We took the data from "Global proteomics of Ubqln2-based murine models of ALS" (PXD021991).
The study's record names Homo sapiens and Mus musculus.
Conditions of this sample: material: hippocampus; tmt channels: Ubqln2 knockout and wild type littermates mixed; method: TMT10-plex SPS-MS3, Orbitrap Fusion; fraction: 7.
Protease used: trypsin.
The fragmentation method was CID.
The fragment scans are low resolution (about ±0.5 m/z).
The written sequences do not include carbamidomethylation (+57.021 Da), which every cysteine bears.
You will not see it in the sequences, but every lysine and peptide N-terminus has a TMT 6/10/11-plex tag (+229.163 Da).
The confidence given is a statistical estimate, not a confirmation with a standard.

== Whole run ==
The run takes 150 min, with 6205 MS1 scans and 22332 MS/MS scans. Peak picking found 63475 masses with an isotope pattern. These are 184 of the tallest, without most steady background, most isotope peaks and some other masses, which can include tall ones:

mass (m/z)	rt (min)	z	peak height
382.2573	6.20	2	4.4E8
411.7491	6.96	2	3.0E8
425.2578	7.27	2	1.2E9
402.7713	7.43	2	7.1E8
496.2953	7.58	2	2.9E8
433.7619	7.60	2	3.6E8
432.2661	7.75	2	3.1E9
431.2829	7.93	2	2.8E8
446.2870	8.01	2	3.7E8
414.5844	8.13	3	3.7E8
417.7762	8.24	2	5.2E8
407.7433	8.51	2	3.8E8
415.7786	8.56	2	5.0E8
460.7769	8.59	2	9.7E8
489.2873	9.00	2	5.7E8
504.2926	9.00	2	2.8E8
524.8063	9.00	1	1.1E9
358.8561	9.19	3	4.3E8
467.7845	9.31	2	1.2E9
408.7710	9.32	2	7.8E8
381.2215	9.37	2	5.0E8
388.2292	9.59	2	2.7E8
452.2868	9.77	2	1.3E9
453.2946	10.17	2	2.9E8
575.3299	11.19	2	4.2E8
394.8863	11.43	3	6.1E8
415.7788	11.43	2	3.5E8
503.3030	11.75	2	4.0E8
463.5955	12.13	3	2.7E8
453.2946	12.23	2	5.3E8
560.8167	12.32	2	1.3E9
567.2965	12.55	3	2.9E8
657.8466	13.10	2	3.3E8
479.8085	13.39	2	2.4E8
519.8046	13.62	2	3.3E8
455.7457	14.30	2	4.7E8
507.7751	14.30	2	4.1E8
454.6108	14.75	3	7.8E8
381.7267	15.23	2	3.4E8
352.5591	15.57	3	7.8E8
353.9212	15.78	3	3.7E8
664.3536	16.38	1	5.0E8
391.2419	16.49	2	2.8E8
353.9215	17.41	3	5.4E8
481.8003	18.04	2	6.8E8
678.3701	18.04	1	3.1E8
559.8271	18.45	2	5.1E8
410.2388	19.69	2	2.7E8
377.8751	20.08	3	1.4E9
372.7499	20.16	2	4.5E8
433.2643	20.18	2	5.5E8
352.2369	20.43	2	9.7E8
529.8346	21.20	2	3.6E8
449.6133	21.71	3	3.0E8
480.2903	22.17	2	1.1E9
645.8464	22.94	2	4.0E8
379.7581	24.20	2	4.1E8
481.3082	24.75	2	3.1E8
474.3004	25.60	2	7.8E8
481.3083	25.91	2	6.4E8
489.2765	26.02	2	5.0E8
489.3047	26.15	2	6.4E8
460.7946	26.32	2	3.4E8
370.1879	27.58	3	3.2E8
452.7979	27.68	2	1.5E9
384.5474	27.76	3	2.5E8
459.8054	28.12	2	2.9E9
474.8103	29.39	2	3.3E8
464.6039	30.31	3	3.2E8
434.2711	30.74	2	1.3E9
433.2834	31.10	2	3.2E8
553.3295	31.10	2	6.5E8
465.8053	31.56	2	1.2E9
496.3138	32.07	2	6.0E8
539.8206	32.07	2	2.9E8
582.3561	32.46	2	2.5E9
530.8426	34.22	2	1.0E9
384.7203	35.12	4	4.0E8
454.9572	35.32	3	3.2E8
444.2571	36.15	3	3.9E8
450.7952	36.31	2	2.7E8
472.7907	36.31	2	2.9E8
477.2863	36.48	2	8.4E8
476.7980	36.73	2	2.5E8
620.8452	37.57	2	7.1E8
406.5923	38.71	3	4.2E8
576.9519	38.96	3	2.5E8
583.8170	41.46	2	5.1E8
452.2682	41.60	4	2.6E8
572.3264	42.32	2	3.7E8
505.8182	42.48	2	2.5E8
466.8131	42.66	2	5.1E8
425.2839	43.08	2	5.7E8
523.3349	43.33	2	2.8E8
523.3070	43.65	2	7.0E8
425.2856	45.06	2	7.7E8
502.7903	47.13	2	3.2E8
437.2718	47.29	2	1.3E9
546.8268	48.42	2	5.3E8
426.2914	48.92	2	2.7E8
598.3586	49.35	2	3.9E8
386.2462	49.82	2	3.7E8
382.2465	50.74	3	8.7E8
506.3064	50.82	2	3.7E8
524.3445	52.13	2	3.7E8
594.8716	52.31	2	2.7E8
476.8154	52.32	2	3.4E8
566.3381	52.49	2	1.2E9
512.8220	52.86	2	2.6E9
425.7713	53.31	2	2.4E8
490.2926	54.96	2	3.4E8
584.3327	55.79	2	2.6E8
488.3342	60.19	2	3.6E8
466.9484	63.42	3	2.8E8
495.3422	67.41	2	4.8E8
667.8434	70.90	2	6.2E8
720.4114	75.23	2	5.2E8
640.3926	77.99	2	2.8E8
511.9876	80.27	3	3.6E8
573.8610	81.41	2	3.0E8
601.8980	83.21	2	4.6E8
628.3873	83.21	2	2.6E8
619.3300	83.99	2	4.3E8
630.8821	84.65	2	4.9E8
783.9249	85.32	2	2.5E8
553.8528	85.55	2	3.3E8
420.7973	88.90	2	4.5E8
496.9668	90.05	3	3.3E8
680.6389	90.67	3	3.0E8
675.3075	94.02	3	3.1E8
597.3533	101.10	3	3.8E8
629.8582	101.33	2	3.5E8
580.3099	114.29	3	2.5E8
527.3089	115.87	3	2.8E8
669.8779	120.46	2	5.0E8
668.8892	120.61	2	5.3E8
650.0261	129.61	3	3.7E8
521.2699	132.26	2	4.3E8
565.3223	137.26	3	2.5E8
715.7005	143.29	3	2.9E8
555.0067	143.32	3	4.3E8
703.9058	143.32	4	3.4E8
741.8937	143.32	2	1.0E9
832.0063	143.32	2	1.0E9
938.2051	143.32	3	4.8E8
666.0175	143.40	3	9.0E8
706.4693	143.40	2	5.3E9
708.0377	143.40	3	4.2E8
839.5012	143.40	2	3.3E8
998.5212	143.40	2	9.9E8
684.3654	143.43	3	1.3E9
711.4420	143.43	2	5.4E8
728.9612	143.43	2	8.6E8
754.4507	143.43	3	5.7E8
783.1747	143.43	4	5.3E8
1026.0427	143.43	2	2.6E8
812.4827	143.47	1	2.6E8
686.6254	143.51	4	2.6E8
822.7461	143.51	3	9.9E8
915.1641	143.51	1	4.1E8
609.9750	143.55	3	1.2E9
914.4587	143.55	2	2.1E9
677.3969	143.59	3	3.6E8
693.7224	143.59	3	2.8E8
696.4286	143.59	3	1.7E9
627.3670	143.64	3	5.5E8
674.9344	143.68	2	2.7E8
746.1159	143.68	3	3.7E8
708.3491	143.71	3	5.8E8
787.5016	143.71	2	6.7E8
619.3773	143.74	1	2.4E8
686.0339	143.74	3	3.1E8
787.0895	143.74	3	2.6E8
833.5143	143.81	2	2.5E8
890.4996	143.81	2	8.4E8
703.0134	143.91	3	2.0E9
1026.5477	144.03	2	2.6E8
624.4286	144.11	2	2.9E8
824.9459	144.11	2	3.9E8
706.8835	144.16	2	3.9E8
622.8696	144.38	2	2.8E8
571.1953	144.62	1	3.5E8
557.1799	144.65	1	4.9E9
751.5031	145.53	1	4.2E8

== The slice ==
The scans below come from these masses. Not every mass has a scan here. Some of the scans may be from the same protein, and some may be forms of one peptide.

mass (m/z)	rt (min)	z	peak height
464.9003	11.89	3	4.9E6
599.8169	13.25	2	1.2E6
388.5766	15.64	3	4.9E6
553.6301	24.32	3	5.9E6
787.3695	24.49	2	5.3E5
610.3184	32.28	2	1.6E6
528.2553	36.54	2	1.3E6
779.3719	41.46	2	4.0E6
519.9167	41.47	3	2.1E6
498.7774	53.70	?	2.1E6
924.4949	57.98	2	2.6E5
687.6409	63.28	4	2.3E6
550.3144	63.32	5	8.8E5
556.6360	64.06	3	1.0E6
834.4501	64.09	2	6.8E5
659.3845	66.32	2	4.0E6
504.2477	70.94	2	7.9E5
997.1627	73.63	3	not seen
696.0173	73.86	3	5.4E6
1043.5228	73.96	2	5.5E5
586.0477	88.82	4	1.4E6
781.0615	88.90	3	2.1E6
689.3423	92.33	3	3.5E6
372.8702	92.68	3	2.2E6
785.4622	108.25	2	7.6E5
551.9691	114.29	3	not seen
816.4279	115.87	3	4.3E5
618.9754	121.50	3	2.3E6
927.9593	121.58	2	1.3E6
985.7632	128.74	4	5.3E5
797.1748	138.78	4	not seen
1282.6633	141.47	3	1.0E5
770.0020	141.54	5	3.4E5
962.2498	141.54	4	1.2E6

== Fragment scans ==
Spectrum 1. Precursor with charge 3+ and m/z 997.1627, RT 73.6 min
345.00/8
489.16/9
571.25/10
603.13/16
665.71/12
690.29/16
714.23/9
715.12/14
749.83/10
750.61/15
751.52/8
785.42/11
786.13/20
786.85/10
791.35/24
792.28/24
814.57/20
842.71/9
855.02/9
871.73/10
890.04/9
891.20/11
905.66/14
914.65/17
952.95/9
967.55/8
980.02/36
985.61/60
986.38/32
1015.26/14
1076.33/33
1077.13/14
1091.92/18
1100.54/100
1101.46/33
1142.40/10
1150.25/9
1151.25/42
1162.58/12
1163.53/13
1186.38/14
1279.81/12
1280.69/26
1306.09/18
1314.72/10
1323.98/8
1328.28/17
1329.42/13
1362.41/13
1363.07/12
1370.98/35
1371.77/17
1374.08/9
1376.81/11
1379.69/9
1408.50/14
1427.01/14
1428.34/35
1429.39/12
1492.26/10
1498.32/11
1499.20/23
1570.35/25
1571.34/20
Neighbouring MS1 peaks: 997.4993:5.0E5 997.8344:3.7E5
Leading candidate: AAAQEADGAGSAVVAAGGGSSGQVTSNGSIGR [good]
Protein: Putative lipid scramblase CLPTM1 (Clptm1, Q8VBZ3)
Interpreted peaks: 345.00 (y3), 489.16 (y5), 571.25 (b4), 603.13 (y6), 690.29 (y7), 785.42 (b16²⁺), 791.35 (y8), 842.71 (b18²⁺), 914.65 (b20²⁺), 1100.54 (b24²⁺), 1162.58 (y12), 1279.81 (b28²⁺), 1370.98 (b30-H2O²⁺), 1379.69 (b30²⁺), 1408.50 (b31²⁺)

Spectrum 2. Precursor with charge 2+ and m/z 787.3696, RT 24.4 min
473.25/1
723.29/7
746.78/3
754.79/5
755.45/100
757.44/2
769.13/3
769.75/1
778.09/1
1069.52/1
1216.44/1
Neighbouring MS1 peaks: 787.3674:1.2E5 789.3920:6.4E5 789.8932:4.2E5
Leading candidate: QFM[Oxidation]ACTQASER [good]
Protein: DCN1-like protein 2 (Dcun1d2, Q8BZJ7)
Interpreted peaks: 723.29 (b4)

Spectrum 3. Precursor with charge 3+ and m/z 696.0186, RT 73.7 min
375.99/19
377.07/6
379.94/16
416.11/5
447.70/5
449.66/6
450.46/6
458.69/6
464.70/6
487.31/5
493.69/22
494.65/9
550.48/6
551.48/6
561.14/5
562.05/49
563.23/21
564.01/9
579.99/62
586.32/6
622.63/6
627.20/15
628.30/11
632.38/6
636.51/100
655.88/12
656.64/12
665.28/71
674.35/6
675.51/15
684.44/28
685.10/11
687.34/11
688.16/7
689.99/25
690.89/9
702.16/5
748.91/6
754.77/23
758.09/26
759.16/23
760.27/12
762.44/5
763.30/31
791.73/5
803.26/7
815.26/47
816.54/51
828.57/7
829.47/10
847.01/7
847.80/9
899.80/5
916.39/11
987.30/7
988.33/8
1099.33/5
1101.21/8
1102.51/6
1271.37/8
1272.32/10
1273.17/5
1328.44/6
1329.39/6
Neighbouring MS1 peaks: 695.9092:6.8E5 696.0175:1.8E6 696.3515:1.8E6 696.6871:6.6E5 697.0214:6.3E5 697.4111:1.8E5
Leading candidate: DGDGQTLANGLGPVGESNR [firm]
Protein: Liprin-alpha-3 (Ppfia3, P60469)
Interpreted peaks: 375.99 (y3), 377.07 (y3 13C), 464.70 (y9²⁺), 493.69 (y10²⁺), 562.05 (y5), 563.23 (y5 13C), 579.99 (b10²⁺), 627.20 (b11-H2O²⁺), 636.51 (b11²⁺), 655.88 (b12-H2O²⁺), 665.28 (b12²⁺), 685.10 (b5-NH3), 689.99 (prec-H2O³⁺), 702.16 (b5), 758.09 (y7), 763.30 (b14²⁺), 803.26 (b6), 815.26 (y8), 916.39 (b7), 987.30 (b8), 1099.33 (y11), 1271.37 (b11), 1328.44 (b12), 1329.39 (b12 13C)

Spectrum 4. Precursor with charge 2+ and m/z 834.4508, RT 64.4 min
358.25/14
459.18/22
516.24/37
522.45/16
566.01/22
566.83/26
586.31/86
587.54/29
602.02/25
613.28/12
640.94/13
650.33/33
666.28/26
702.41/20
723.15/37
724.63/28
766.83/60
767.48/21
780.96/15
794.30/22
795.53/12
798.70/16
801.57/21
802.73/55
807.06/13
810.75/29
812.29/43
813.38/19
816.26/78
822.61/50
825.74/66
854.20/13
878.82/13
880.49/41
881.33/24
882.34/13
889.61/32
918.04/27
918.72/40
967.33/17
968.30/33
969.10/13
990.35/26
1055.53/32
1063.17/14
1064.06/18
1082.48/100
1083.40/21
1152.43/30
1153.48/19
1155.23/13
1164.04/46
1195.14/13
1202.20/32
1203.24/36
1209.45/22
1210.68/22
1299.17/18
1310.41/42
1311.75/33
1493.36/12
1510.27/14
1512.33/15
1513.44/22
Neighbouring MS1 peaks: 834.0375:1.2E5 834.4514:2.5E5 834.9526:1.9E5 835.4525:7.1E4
Leading candidate: QTGPPQEDILQGR [firm]
Protein: 5-azacytidine-induced protein 2 (Azi2, Q9QYP6)
Interpreted peaks: 358.25 (b1), 459.18 (b2), 516.24 (b3), 586.31 (y5), 613.28 (b4), 825.74 (prec-H2O²⁺), 967.33 (b7), 1055.53 (y9), 1082.48 (b8), 1083.40 (b8 13C), 1152.43 (y10), 1153.48 (y10 13C), 1209.45 (y11)

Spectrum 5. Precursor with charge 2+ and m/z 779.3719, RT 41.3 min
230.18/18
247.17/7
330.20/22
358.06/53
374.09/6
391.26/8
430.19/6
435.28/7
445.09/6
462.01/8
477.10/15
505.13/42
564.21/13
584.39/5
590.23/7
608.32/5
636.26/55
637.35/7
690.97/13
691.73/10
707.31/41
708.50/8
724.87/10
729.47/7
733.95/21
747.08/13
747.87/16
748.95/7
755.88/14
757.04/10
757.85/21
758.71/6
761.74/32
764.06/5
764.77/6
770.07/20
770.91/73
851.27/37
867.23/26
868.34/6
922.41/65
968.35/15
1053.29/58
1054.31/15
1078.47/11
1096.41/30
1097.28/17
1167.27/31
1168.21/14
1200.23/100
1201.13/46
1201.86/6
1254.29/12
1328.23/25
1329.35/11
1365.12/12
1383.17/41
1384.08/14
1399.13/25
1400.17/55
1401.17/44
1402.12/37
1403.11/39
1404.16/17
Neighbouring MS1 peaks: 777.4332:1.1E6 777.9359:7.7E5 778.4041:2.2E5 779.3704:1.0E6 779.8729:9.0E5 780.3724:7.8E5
Leading candidate: QFMACTQASER [firm]
Protein: DCN1-like protein 2 (Dcun1d2, Q8BZJ7)
Interpreted peaks: 330.20 (a1), 358.06 (b1), 374.09 (y3-NH3), 391.26 (y3), 445.09 (y4-NH3), 462.01 (y4), 477.10 (a2), 505.13 (b2), 590.23 (y5), 608.32 (a3), 636.26 (b3), 637.35 (b3 13C), 690.97 (y6), 707.31 (b4), 708.50 (b4 13C), 770.07 (prec-H2O²⁺), 851.27 (y7), 867.23 (b5), 868.34 (b5 13C), 922.41 (y8), 968.35 (b6), 1053.29 (y9), 1054.31 (y9 13C), 1078.47 (b7-H2O), 1096.41 (b7), 1097.28 (b7 13C), 1167.27 (b8), 1168.21 (b8 13C), 1200.23 (y10), 1201.13 (y10 13C), 1254.29 (b9)

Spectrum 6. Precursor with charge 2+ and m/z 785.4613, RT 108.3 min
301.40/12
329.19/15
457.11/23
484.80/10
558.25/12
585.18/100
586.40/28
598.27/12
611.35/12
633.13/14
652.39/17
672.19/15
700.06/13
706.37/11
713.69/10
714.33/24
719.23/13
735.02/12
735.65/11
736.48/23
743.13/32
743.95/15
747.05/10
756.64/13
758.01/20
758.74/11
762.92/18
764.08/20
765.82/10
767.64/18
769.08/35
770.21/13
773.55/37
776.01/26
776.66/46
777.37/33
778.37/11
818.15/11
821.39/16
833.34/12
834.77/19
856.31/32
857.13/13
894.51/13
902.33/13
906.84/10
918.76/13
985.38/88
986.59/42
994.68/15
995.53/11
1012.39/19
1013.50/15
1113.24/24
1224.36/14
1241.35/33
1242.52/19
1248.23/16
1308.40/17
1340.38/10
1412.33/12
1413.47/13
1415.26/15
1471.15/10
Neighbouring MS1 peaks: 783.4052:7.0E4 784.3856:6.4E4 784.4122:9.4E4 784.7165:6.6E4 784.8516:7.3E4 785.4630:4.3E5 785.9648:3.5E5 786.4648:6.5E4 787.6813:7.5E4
Leading candidate: VQTGQLEPLLSR [firm]
Protein: Proline dehydrogenase 1, mitochondrial (Prodh, Q9WU79)
Interpreted peaks: 329.19 (b1), 457.11 (b2), 558.25 (b3), 585.18 (y5), 598.27 (b4-NH3), 714.33 (y6), 743.13 (b5), 743.95 (b5 13C), 776.66 (prec-H2O²⁺), 777.37 (prec-NH3²⁺), 856.31 (b6), 857.13 (b6 13C), 985.38 (b7), 1012.39 (y9), 1013.50 (y9 13C), 1113.24 (y10), 1241.35 (y11), 1242.52 (y11 13C), 1308.40 (b10)

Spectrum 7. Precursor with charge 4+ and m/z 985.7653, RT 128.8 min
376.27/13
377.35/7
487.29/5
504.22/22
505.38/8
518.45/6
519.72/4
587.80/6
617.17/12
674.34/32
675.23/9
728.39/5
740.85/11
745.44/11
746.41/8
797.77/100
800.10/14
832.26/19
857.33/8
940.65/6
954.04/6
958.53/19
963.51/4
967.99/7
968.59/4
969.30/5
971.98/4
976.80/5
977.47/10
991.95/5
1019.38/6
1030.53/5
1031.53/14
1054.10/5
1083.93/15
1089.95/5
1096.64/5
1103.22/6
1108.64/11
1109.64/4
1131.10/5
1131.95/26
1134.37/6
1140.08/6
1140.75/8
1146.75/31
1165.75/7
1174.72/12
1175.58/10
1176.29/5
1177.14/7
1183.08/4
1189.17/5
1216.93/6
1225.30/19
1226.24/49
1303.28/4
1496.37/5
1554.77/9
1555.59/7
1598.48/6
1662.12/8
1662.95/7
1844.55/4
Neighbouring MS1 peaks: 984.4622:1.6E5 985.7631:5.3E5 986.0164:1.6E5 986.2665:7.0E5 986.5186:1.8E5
Leading candidate: DVHTALSTPGSGQLPGTNDLASTPGSGSSSVSAGLQK [good]
Protein: Disabled homolog 2-interacting protein (Dab2ip, Q3UHC7)
Interpreted peaks: 376.27 (y1), 487.29 (y2-NH3), 504.22 (y2), 505.38 (y2 13C), 617.17 (y3), 674.34 (y4), 675.23 (y4 13C), 728.39 (y5-NH3), 740.85 (b13²⁺), 745.44 (y5), 797.77 (b14²⁺), 832.26 (y6), 1030.53 (b19-H2O²⁺), 1131.95 (b21²⁺), 1225.30 (b23²⁺), 1554.77 (b31²⁺), 1598.48 (b32²⁺), 1662.12 (b34²⁺)

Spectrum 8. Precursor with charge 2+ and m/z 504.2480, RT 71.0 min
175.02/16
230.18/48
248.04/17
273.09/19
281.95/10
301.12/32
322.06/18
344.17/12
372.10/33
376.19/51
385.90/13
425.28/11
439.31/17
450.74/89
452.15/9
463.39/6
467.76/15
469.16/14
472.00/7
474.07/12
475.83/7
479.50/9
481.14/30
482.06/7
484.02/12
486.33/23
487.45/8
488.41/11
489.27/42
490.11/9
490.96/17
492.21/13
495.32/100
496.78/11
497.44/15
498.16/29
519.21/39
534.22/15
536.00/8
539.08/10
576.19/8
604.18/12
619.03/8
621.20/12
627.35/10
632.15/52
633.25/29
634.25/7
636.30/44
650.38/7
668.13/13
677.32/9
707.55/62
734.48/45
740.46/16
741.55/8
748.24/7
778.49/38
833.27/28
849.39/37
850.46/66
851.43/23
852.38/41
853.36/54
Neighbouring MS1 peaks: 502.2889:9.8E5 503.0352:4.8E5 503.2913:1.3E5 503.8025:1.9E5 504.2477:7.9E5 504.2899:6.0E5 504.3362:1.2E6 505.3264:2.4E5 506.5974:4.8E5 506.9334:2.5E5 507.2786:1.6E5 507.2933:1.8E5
Leading candidate: no reliable match

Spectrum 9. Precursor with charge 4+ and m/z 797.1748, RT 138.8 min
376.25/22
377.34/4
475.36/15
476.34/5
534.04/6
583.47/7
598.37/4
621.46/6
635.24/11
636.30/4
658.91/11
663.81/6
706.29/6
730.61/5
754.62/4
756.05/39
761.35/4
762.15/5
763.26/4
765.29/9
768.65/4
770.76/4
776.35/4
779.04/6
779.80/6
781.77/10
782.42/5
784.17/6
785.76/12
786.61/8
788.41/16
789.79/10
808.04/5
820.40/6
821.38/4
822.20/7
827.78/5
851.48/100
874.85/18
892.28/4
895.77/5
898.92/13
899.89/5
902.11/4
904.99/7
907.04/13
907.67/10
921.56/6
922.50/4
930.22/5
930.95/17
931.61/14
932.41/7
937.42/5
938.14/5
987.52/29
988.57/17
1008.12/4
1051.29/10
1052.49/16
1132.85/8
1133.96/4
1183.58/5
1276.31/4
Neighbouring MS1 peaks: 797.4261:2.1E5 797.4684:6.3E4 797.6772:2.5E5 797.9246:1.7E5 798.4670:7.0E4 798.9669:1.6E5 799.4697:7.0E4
Leading candidate: TDFKPEDENNVLIQYTNACVK [firm]
Protein: Exocyst complex component 5 (Exoc5, Q3TPX4)
Interpreted peaks: 376.25 (y1), 377.34 (y1 13C), 475.36 (y2), 476.34 (y2 13C), 635.24 (y3), 636.30 (y3 13C), 706.29 (y4), 756.05 (b15³⁺), 820.40 (y5), 921.56 (y6), 922.50 (y6 13C), 930.95 (b12²⁺), 987.52 (b13²⁺), 1051.29 (b14²⁺), 1132.85 (b15²⁺), 1183.58 (b16²⁺), 1276.31 (b18²⁺)

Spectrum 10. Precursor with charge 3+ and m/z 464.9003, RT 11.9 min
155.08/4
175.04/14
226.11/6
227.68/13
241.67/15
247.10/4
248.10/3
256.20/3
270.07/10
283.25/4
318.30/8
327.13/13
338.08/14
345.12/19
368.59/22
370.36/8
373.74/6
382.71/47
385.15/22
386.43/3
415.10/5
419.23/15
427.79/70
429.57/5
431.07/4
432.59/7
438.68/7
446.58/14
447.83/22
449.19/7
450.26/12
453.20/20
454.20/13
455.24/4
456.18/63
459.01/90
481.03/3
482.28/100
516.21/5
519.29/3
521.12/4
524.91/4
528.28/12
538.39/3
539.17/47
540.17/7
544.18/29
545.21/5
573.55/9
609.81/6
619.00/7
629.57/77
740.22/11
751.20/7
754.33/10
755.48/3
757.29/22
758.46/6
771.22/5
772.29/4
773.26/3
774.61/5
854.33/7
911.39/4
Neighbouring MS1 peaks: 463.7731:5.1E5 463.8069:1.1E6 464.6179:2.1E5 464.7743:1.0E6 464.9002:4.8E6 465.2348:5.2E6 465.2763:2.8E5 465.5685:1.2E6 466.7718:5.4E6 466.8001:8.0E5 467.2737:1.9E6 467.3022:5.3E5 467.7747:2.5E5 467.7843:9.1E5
Leading candidate: DHGPQYQYR [firm]
Protein: Signal-induced proliferation-associated 1-like protein 3 (Sipa1l3, G3X9J0)
Interpreted peaks: 175.04 (y1), 241.67 (b2²⁺), 270.07 (b3²⁺), 338.08 (y2), 345.12 (b1), 382.71 (b5²⁺), 427.79 (y6²⁺), 449.19 (y3-NH3), 456.18 (y7²⁺), 459.01 (prec-H2O³⁺), 482.28 (b2), 524.91 (y8²⁺), 528.28 (b7²⁺), 539.17 (b3), 540.17 (b3 13C), 609.81 (b8²⁺), 757.29 (y5), 758.46 (y5 13C), 854.33 (y6), 911.39 (y7)

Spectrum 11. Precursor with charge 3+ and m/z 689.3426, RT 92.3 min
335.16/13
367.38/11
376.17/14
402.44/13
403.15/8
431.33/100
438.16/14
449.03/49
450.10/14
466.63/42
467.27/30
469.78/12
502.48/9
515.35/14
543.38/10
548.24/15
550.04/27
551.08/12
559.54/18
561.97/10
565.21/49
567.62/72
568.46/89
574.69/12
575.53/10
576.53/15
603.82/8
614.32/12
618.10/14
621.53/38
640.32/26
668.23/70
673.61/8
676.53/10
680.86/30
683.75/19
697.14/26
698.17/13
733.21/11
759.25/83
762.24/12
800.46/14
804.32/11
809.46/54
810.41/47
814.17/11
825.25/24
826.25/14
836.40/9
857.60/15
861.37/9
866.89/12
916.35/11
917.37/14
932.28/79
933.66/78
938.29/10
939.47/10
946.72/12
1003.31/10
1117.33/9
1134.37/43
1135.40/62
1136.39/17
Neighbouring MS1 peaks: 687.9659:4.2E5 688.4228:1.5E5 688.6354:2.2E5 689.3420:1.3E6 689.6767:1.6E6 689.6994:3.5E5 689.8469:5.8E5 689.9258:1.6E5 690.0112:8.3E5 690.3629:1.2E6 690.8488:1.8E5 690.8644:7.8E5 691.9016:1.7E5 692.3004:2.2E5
Leading candidate: SGQCAAGAPVLQFTNCR [firm]
Protein: N-acetylglucosamine-6-phosphate deacetylase (Amdhd2, Q8JZV7)
Interpreted peaks: 449.03 (y3), 450.10 (y3 13C), 466.63 (b8²⁺), 469.78 (y7²⁺), 515.35 (b9²⁺), 550.04 (y4), 551.08 (y4 13C), 565.21 (b10²⁺), 567.62 (y9²⁺), 621.53 (b11²⁺), 697.14 (y5), 698.17 (y5 13C), 733.21 (b5), 759.25 (b13²⁺), 800.46 (b14-H2O²⁺), 804.32 (b6), 809.46 (b14²⁺), 825.25 (y6), 826.25 (y6 13C), 861.37 (b7), 932.28 (b8), 938.29 (y7), 1134.37 (y9)

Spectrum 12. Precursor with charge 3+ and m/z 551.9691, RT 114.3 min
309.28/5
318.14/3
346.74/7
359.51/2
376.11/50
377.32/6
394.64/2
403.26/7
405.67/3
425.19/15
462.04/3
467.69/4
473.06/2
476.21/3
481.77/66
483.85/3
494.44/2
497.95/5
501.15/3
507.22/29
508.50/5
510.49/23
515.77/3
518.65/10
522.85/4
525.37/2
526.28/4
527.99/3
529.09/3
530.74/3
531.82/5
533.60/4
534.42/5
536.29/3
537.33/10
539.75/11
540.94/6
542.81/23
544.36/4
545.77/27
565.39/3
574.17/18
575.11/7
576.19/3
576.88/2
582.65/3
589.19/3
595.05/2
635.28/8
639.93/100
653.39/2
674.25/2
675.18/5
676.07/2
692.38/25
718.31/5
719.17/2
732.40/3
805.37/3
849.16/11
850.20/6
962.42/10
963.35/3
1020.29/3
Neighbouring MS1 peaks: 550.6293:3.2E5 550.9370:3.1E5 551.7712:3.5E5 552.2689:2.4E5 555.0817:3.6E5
Leading candidate: TLNCMIGQMK [firm]
Protein: Exocyst complex component 5 (Exoc5, Q3TPX4)
Interpreted peaks: 376.11 (y1), 403.26 (y5²⁺), 425.19 (b5²⁺), 481.77 (b6²⁺), 507.22 (y2), 510.49 (b7²⁺), 574.17 (b8²⁺), 635.28 (y3), 639.93 (b9²⁺), 692.38 (y4), 718.31 (b4), 719.17 (b4 13C), 805.37 (y5), 962.42 (b6), 963.35 (b6 13C)

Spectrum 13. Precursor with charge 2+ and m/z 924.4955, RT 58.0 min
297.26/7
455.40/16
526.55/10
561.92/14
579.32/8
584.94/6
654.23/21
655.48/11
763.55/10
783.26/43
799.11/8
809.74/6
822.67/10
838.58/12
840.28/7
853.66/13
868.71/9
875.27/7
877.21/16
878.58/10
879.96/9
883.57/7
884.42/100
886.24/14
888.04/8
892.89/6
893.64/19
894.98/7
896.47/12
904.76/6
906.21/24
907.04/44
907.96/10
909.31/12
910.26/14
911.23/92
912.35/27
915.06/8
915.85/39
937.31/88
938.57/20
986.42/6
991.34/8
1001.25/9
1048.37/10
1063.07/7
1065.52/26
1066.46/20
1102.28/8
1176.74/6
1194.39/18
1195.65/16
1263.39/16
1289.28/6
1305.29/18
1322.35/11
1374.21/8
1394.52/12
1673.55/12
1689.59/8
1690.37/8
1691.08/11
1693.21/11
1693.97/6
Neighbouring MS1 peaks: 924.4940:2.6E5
Leading candidate: PQAQEQPPASPEALR [firm]
Protein: Proline dehydrogenase 1, mitochondrial (Prodh, Q9WU79)
Interpreted peaks: 584.94 (y5), 654.23 (b4), 783.26 (b5), 840.28 (y8), 883.57 (a6), 911.23 (b6), 912.35 (b6 13C), 937.31 (y9), 991.34 (b7-NH3), 1048.37 (y10-NH3), 1065.52 (y10), 1066.46 (y10 13C), 1194.39 (y11), 1263.39 (b10), 1322.35 (y12), 1673.55 (b14)

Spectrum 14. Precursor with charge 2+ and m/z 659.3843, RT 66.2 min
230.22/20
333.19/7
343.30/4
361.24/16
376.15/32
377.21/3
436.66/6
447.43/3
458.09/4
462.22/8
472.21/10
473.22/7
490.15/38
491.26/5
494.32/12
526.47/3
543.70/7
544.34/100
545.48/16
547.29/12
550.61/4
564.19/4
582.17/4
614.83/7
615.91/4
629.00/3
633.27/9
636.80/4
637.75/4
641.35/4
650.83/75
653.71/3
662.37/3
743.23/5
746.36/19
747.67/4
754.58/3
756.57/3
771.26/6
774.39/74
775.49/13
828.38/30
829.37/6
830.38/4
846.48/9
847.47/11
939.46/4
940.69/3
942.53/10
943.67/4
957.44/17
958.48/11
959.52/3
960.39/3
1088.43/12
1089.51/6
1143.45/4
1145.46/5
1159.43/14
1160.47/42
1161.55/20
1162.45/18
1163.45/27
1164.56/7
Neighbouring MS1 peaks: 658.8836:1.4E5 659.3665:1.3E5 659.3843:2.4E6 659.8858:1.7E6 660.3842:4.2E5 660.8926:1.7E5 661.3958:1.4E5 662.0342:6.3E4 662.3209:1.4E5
Leading candidate: MEGNLPAK [firm]
Protein: G protein-activated inward rectifier potassium channel 1 (Kcnj3, P63250)
Interpreted peaks: 333.19 (a1), 361.24 (b1), 376.15 (y1), 377.21 (y1 13C), 447.43 (y2), 462.22 (a2), 472.21 (b2-H2O), 490.15 (b2), 491.26 (b2 13C), 526.47 (y3-H2O), 544.34 (y3), 545.48 (y3 13C), 547.29 (b3), 633.27 (a4), 650.83 (prec-H2O²⁺), 746.36 (a5), 754.58 (y5-NH3), 774.39 (b5), 775.49 (b5 13C), 828.38 (y6), 829.37 (y6 13C), 939.46 (y7-H2O), 942.53 (b7), 943.67 (b7 13C), 957.44 (y7), 958.48 (y7 13C)

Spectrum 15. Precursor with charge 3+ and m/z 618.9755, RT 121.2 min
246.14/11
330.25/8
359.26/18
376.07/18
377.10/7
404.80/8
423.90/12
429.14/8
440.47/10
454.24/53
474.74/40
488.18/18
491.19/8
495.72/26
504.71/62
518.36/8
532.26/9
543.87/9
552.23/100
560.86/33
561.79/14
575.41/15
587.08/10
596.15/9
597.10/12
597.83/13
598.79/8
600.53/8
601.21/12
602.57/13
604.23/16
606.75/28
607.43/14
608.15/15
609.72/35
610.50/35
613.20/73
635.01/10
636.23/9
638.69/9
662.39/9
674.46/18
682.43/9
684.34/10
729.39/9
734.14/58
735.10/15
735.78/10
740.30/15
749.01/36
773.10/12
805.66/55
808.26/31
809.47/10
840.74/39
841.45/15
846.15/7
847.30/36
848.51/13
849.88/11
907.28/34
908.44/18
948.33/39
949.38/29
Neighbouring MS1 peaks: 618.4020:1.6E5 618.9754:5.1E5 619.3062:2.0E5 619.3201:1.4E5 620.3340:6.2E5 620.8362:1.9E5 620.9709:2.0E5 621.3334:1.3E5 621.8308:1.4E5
Leading candidate: DAYDNVTLDMELAR [firm]
Protein: Proline dehydrogenase 1, mitochondrial (Prodh, Q9WU79)
Interpreted peaks: 246.14 (y2), 359.26 (y3), 474.74 (y8²⁺), 488.18 (y4), 504.71 (b7²⁺), 552.23 (b8-H2O²⁺), 601.21 (y5-H2O), 609.72 (b9-H2O²⁺), 613.20 (prec-H2O³⁺), 638.69 (y11²⁺), 684.34 (b10²⁺), 734.14 (y6), 735.10 (y6 13C), 749.01 (b11²⁺), 805.66 (b12²⁺), 808.26 (b5), 840.74 (b13²⁺), 847.30 (y7), 907.28 (b6), 908.44 (b6 13C), 948.33 (y8), 949.38 (y8 13C)

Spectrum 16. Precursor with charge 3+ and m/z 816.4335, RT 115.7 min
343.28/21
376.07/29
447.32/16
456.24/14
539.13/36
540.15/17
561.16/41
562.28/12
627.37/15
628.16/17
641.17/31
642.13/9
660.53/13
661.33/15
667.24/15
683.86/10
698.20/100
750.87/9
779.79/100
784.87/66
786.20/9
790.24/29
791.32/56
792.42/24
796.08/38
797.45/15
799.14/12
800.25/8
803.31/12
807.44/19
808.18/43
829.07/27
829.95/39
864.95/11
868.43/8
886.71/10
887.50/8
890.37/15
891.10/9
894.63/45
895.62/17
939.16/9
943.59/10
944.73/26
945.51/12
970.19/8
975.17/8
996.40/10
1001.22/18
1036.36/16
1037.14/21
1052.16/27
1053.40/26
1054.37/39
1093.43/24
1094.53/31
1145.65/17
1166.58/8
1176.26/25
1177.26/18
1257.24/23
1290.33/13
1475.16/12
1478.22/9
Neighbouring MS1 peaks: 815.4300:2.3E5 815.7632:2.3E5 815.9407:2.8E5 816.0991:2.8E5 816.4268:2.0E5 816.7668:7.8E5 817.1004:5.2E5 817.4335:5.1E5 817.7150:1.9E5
Leading candidate: DPNAYPQEHLYVMVNAK [firm]
Protein: Methylosome subunit pICln (Clns1a, Q61189)
Interpreted peaks: 376.07 (y1), 539.13 (b3-NH3), 540.15 (b3-NH3 13C), 561.16 (y3), 562.28 (y3 13C), 641.17 (b9²⁺), 698.20 (b10²⁺), 779.79 (b11²⁺), 790.24 (b5), 791.32 (y5), 792.42 (y5 13C), 829.95 (y12²⁺), 890.37 (y6), 894.63 (b13²⁺), 1036.36 (b16²⁺), 1052.16 (y16²⁺), 1053.40 (y7), 1166.58 (y8)

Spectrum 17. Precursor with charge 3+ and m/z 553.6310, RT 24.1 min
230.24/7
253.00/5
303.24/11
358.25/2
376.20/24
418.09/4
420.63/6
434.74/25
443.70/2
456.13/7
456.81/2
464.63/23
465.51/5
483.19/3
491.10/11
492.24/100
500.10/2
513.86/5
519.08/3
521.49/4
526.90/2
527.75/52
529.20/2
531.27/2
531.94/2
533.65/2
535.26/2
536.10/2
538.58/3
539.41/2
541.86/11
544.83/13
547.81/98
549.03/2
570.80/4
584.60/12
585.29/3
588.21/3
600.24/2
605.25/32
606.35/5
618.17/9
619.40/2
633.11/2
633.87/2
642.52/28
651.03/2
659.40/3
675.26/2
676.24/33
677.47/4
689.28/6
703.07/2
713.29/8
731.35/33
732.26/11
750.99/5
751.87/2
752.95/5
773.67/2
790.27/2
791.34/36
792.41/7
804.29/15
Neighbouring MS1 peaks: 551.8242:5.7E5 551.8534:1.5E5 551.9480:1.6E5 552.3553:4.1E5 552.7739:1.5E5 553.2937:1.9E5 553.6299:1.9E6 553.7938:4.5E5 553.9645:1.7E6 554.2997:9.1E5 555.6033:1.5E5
Leading candidate: EATSLHDANDK [firm]
Protein: Liprin-alpha-3 (Ppfia3, P60469)
Interpreted peaks: 303.24 (y3²⁺), 376.20 (y1), 434.74 (b6²⁺), 464.63 (y6²⁺), 491.10 (y2), 492.24 (b7²⁺), 527.75 (b8²⁺), 547.81 (prec-H2O³⁺), 584.60 (b9²⁺), 588.21 (y3-NH3), 600.24 (b4-H2O), 605.25 (y3), 606.35 (y3 13C), 618.17 (b4), 642.52 (b10²⁺), 676.24 (y4), 713.29 (b5-H2O), 731.35 (b5), 732.26 (b5 13C), 791.34 (y5), 792.41 (y5 13C)

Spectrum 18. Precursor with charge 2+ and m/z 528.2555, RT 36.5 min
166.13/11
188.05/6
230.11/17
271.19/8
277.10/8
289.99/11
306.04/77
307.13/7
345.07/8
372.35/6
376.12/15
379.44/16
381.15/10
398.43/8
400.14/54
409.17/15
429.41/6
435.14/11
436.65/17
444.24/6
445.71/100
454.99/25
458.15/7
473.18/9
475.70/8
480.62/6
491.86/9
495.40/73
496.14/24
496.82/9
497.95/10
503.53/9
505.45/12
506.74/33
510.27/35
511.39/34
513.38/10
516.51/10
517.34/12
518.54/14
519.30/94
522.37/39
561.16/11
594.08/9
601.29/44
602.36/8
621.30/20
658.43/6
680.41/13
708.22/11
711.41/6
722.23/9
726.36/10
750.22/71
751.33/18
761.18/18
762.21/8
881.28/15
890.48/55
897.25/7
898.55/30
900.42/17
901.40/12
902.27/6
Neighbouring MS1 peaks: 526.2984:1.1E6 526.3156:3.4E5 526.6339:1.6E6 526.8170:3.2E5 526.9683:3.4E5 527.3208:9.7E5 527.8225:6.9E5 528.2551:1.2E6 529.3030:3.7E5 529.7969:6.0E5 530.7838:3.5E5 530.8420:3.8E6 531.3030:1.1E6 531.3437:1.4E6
Leading candidate: AATQCEF [good]
Protein: DCN1-like protein 2 (Dcun1d2, Q8BZJ7) (or a close relative)
Interpreted peaks: 166.13 (y1), 277.10 (y2-H2O), 372.35 (b2), 454.99 (y3), 473.18 (b3), 519.30 (prec-H2O²⁺), 601.29 (b4), 602.36 (b4 13C), 761.18 (b5), 762.21 (b5 13C), 890.48 (b6)

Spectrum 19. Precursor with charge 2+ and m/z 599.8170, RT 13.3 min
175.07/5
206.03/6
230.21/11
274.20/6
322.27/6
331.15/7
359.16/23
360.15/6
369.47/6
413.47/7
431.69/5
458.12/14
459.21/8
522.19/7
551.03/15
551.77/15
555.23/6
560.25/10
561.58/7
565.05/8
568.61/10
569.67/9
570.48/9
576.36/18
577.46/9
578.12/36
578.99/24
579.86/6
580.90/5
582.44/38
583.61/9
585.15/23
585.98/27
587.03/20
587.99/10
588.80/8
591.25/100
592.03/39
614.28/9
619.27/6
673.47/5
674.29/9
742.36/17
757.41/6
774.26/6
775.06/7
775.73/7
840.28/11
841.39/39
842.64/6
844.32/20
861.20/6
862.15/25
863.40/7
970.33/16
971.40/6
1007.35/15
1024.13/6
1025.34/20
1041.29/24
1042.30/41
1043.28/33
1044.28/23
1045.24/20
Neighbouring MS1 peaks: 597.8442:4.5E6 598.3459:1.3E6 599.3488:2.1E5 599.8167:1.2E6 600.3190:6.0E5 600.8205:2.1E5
Leading candidate: EVQSTSYR [firm]
Protein: Uncharacterized protein C7orf57 homolog (Gm11992, Q5SS90)
Interpreted peaks: 175.07 (y1), 331.15 (a1), 359.16 (b1), 360.15 (b1 13C), 458.12 (b2), 585.98 (b3), 757.41 (b5-NH3), 774.26 (b5), 840.28 (y7), 844.32 (b6-NH3), 861.20 (b6), 1007.35 (b7-NH3)

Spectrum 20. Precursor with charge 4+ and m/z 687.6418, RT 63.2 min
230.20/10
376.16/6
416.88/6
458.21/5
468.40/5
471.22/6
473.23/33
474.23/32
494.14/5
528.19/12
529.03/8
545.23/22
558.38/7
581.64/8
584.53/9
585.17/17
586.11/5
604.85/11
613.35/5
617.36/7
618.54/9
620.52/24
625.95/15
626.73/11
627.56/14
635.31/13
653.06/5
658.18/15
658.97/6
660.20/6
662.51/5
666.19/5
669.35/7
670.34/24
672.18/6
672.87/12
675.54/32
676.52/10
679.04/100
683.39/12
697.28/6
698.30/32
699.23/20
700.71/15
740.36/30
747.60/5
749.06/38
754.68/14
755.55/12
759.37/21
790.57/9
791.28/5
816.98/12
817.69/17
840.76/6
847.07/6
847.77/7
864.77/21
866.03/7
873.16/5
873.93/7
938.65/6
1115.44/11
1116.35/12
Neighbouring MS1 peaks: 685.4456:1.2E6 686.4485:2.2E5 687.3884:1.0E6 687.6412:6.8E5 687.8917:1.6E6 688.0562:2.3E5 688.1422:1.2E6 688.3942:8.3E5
Leading candidate: DLAETNNQHQQALKPQPK [firm]
Protein: Golgi membrane protein 1 (Golm1, Q91XA2)
Interpreted peaks: 376.16 (y1), 458.21 (b2), 473.23 (y2), 528.19 (y5²⁺), 545.23 (y10³⁺), 620.52 (y7²⁺), 625.95 (y12³⁺), 658.18 (b4), 683.39 (prec-H2O⁴⁺), 698.30 (y4), 740.36 (y15³⁺), 754.68 (b11²⁺), 759.37 (b5), 790.57 (b12²⁺), 816.98 (y10²⁺), 847.07 (b13²⁺), 1115.44 (b8)

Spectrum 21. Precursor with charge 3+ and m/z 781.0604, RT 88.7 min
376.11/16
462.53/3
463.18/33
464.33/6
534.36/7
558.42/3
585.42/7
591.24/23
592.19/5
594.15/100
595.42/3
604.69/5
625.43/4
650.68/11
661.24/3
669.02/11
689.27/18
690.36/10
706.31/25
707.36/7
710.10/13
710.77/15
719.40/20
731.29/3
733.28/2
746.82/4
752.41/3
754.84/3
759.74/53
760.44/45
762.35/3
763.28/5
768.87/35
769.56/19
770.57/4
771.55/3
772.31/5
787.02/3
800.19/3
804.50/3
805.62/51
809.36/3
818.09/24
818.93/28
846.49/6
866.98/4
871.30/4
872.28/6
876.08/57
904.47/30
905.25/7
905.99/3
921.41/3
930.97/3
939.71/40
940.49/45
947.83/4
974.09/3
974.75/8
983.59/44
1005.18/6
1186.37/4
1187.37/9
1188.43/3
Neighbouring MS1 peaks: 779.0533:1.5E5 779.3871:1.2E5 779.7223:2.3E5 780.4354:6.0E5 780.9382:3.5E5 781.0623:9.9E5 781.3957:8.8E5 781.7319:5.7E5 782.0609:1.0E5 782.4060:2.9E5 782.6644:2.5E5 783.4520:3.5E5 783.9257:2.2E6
Leading candidate: HGGTYTCMAQTVVDGASK [firm]
Protein: Contactin-2 (Cntn2, Q61330)
Interpreted peaks: 376.11 (y1), 463.18 (y2), 464.33 (y2 13C), 534.36 (y3), 591.24 (y4), 592.19 (y4 13C), 604.69 (b9²⁺), 669.02 (b10²⁺), 689.27 (y5-NH3), 690.36 (y5-NH3 13C), 706.31 (y5), 707.36 (y5 13C), 710.77 (b11-NH3²⁺ or b11-H2O²⁺), 719.40 (b11²⁺), 759.74 (b12-H2O²⁺), 768.87 (b12²⁺), 818.09 (b13²⁺), 846.49 (b6), 876.08 (b14²⁺), 904.47 (y7), 939.71 (b16²⁺), 983.59 (b17²⁺)

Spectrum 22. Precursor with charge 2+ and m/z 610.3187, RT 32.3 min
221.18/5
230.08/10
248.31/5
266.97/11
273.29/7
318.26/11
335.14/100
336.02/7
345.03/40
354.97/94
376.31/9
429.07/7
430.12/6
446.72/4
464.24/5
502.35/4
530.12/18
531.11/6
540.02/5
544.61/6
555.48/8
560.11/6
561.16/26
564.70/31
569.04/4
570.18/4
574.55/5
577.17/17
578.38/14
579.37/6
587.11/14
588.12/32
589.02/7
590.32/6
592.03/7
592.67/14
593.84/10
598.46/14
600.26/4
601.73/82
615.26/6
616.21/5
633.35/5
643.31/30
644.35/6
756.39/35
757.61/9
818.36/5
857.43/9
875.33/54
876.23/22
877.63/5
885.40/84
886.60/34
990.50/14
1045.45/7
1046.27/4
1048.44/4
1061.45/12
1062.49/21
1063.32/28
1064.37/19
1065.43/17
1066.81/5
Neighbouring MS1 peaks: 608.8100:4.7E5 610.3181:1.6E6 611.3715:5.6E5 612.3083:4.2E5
Leading candidate: DGQLIECR [firm]
Protein: E3 ubiquitin-protein ligase RNF216 (Rnf216, P58283)
Interpreted peaks: 335.14 (y2), 345.03 (b1), 464.24 (y3), 530.12 (b3), 531.11 (b3 13C), 560.11 (y4-NH3), 577.17 (y4), 615.26 (a4), 643.31 (b4), 644.35 (b4 13C), 756.39 (b5), 818.36 (y6), 857.43 (a6 or y7-H2O), 875.33 (y7), 876.23 (y7 13C), 885.40 (b6), 1045.45 (b7), 1046.27 (b7 13C)

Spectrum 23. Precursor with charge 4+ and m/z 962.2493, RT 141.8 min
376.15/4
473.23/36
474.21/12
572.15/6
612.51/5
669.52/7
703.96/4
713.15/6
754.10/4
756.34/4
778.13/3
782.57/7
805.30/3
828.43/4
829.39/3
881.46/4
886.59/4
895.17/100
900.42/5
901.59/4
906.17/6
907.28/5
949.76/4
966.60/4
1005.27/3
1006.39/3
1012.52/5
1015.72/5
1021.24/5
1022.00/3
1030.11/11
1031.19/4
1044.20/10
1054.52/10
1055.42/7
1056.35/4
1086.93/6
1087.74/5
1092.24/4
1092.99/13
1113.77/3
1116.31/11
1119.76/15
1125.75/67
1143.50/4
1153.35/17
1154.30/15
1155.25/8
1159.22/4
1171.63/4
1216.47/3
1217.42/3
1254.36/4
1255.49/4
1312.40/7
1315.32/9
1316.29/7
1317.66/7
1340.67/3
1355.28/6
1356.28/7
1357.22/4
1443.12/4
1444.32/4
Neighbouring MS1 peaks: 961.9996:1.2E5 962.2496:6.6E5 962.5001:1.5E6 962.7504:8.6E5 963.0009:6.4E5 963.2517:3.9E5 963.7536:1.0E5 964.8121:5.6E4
Leading candidate: FGDDYQVVTTSSSGSGLQPQGPGQGPQQQLVPK [good]
Protein: G protein-activated inward rectifier potassium channel 1 (Kcnj3, P63250)
Interpreted peaks: 376.15 (y1), 473.23 (y2), 474.21 (y2 13C), 572.15 (y3), 1030.11 (b18²⁺), 1054.52 (b7), 1055.42 (b7 13C), 1086.93 (y19²⁺), 1153.35 (b8), 1154.30 (b8 13C), 1159.22 (y21²⁺), 1254.36 (b9)

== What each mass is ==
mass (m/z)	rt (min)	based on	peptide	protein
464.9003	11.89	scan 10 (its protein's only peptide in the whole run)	DHGPQYQYR	Sipa1l3 (rests on one peptide)
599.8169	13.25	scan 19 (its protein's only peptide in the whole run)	EVQSTSYR	Gm11992 (rests on one peptide)
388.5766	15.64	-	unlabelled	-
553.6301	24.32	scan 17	EATSLHDANDK	Ppfia3
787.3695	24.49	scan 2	QFM[Oxidation]ACTQASER	Dcun1d2
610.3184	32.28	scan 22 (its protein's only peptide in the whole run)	DGQLIECR	Rnf216 (rests on one peptide)
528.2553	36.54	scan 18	AATQCEF	Dcun1d2 (or a close relative)
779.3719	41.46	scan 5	QFMACTQASER	Dcun1d2
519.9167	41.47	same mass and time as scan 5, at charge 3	QFMACTQASER	Dcun1d2
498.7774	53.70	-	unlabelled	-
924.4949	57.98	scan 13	PQAQEQPPASPEALR	Prodh
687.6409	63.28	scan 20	DLAETNNQHQQALKPQPK	Golm1
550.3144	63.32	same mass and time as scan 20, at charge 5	DLAETNNQHQQALKPQPK	Golm1
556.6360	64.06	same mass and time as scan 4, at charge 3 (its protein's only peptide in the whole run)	QTGPPQEDILQGR	Azi2 (rests on one peptide)
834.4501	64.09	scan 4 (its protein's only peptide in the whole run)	QTGPPQEDILQGR	Azi2 (rests on one peptide)
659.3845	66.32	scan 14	MEGNLPAK	Kcnj3
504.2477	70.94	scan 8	unlabelled	-
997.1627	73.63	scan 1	AAAQEADGAGSAVVAAGGGSSGQVTSNGSIGR	Clptm1
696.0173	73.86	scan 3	DGDGQTLANGLGPVGESNR	Ppfia3
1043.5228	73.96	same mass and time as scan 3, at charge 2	DGDGQTLANGLGPVGESNR	Ppfia3
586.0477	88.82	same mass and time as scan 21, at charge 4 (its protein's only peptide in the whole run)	HGGTYTCMAQTVVDGASK	Cntn2 (rests on one peptide)
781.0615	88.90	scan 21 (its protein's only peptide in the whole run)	HGGTYTCMAQTVVDGASK	Cntn2 (rests on one peptide)
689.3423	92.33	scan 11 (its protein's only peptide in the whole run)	SGQCAAGAPVLQFTNCR	Amdhd2 (rests on one peptide)
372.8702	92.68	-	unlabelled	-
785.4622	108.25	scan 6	VQTGQLEPLLSR	Prodh
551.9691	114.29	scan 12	TLNCMIGQMK	Exoc5
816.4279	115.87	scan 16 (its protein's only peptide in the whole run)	DPNAYPQEHLYVMVNAK	Clns1a (rests on one peptide)
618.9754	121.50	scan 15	DAYDNVTLDMELAR	Prodh
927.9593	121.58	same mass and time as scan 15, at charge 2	DAYDNVTLDMELAR	Prodh
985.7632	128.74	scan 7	DVHTALSTPGSGQLPGTNDLASTPGSGSSSVSAGLQK	Dab2ip
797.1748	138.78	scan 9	TDFKPEDENNVLIQYTNACVK	Exoc5
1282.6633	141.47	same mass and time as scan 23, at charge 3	FGDDYQVVTTSSSGSGLQPQGPGQGPQQQLVPK	Kcnj3
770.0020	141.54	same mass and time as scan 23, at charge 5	FGDDYQVVTTSSSGSGLQPQGPGQGPQQQLVPK	Kcnj3
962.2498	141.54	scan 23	FGDDYQVVTTSSSGSGLQPQGPGQGPQQQLVPK	Kcnj3

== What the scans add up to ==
- Scans 2, 5 and 18: 2 peptides of DCN1-like protein 2 (Dcun1d2, Q8BZJ7). These scans cover residues 14-24 and 111-117 of its 259 residues. 1 of the peptides could also come from a close relative.
- Scans 3 and 17: 2 peptides of Liprin-alpha-3 (Ppfia3, P60469). These scans cover residues 215-233 and 318-328 of its 1194 residues.
- Scans 6, 13 and 15: 3 peptides of Proline dehydrogenase 1, mitochondrial (Prodh, Q9WU79). These scans cover residues 23-37, 335-346 and 417-430 of its 599 residues.
- Scans 9 and 12: 2 peptides of Exocyst complex component 5 (Exoc5, Q3TPX4). These scans cover residues 539-548 and 558-578 of its 708 residues.
- Scans 14 and 23: 2 peptides of G protein-activated inward rectifier potassium channel 1 (Kcnj3, P63250). These scans cover residues 8-40 and 484-491 of its 501 residues.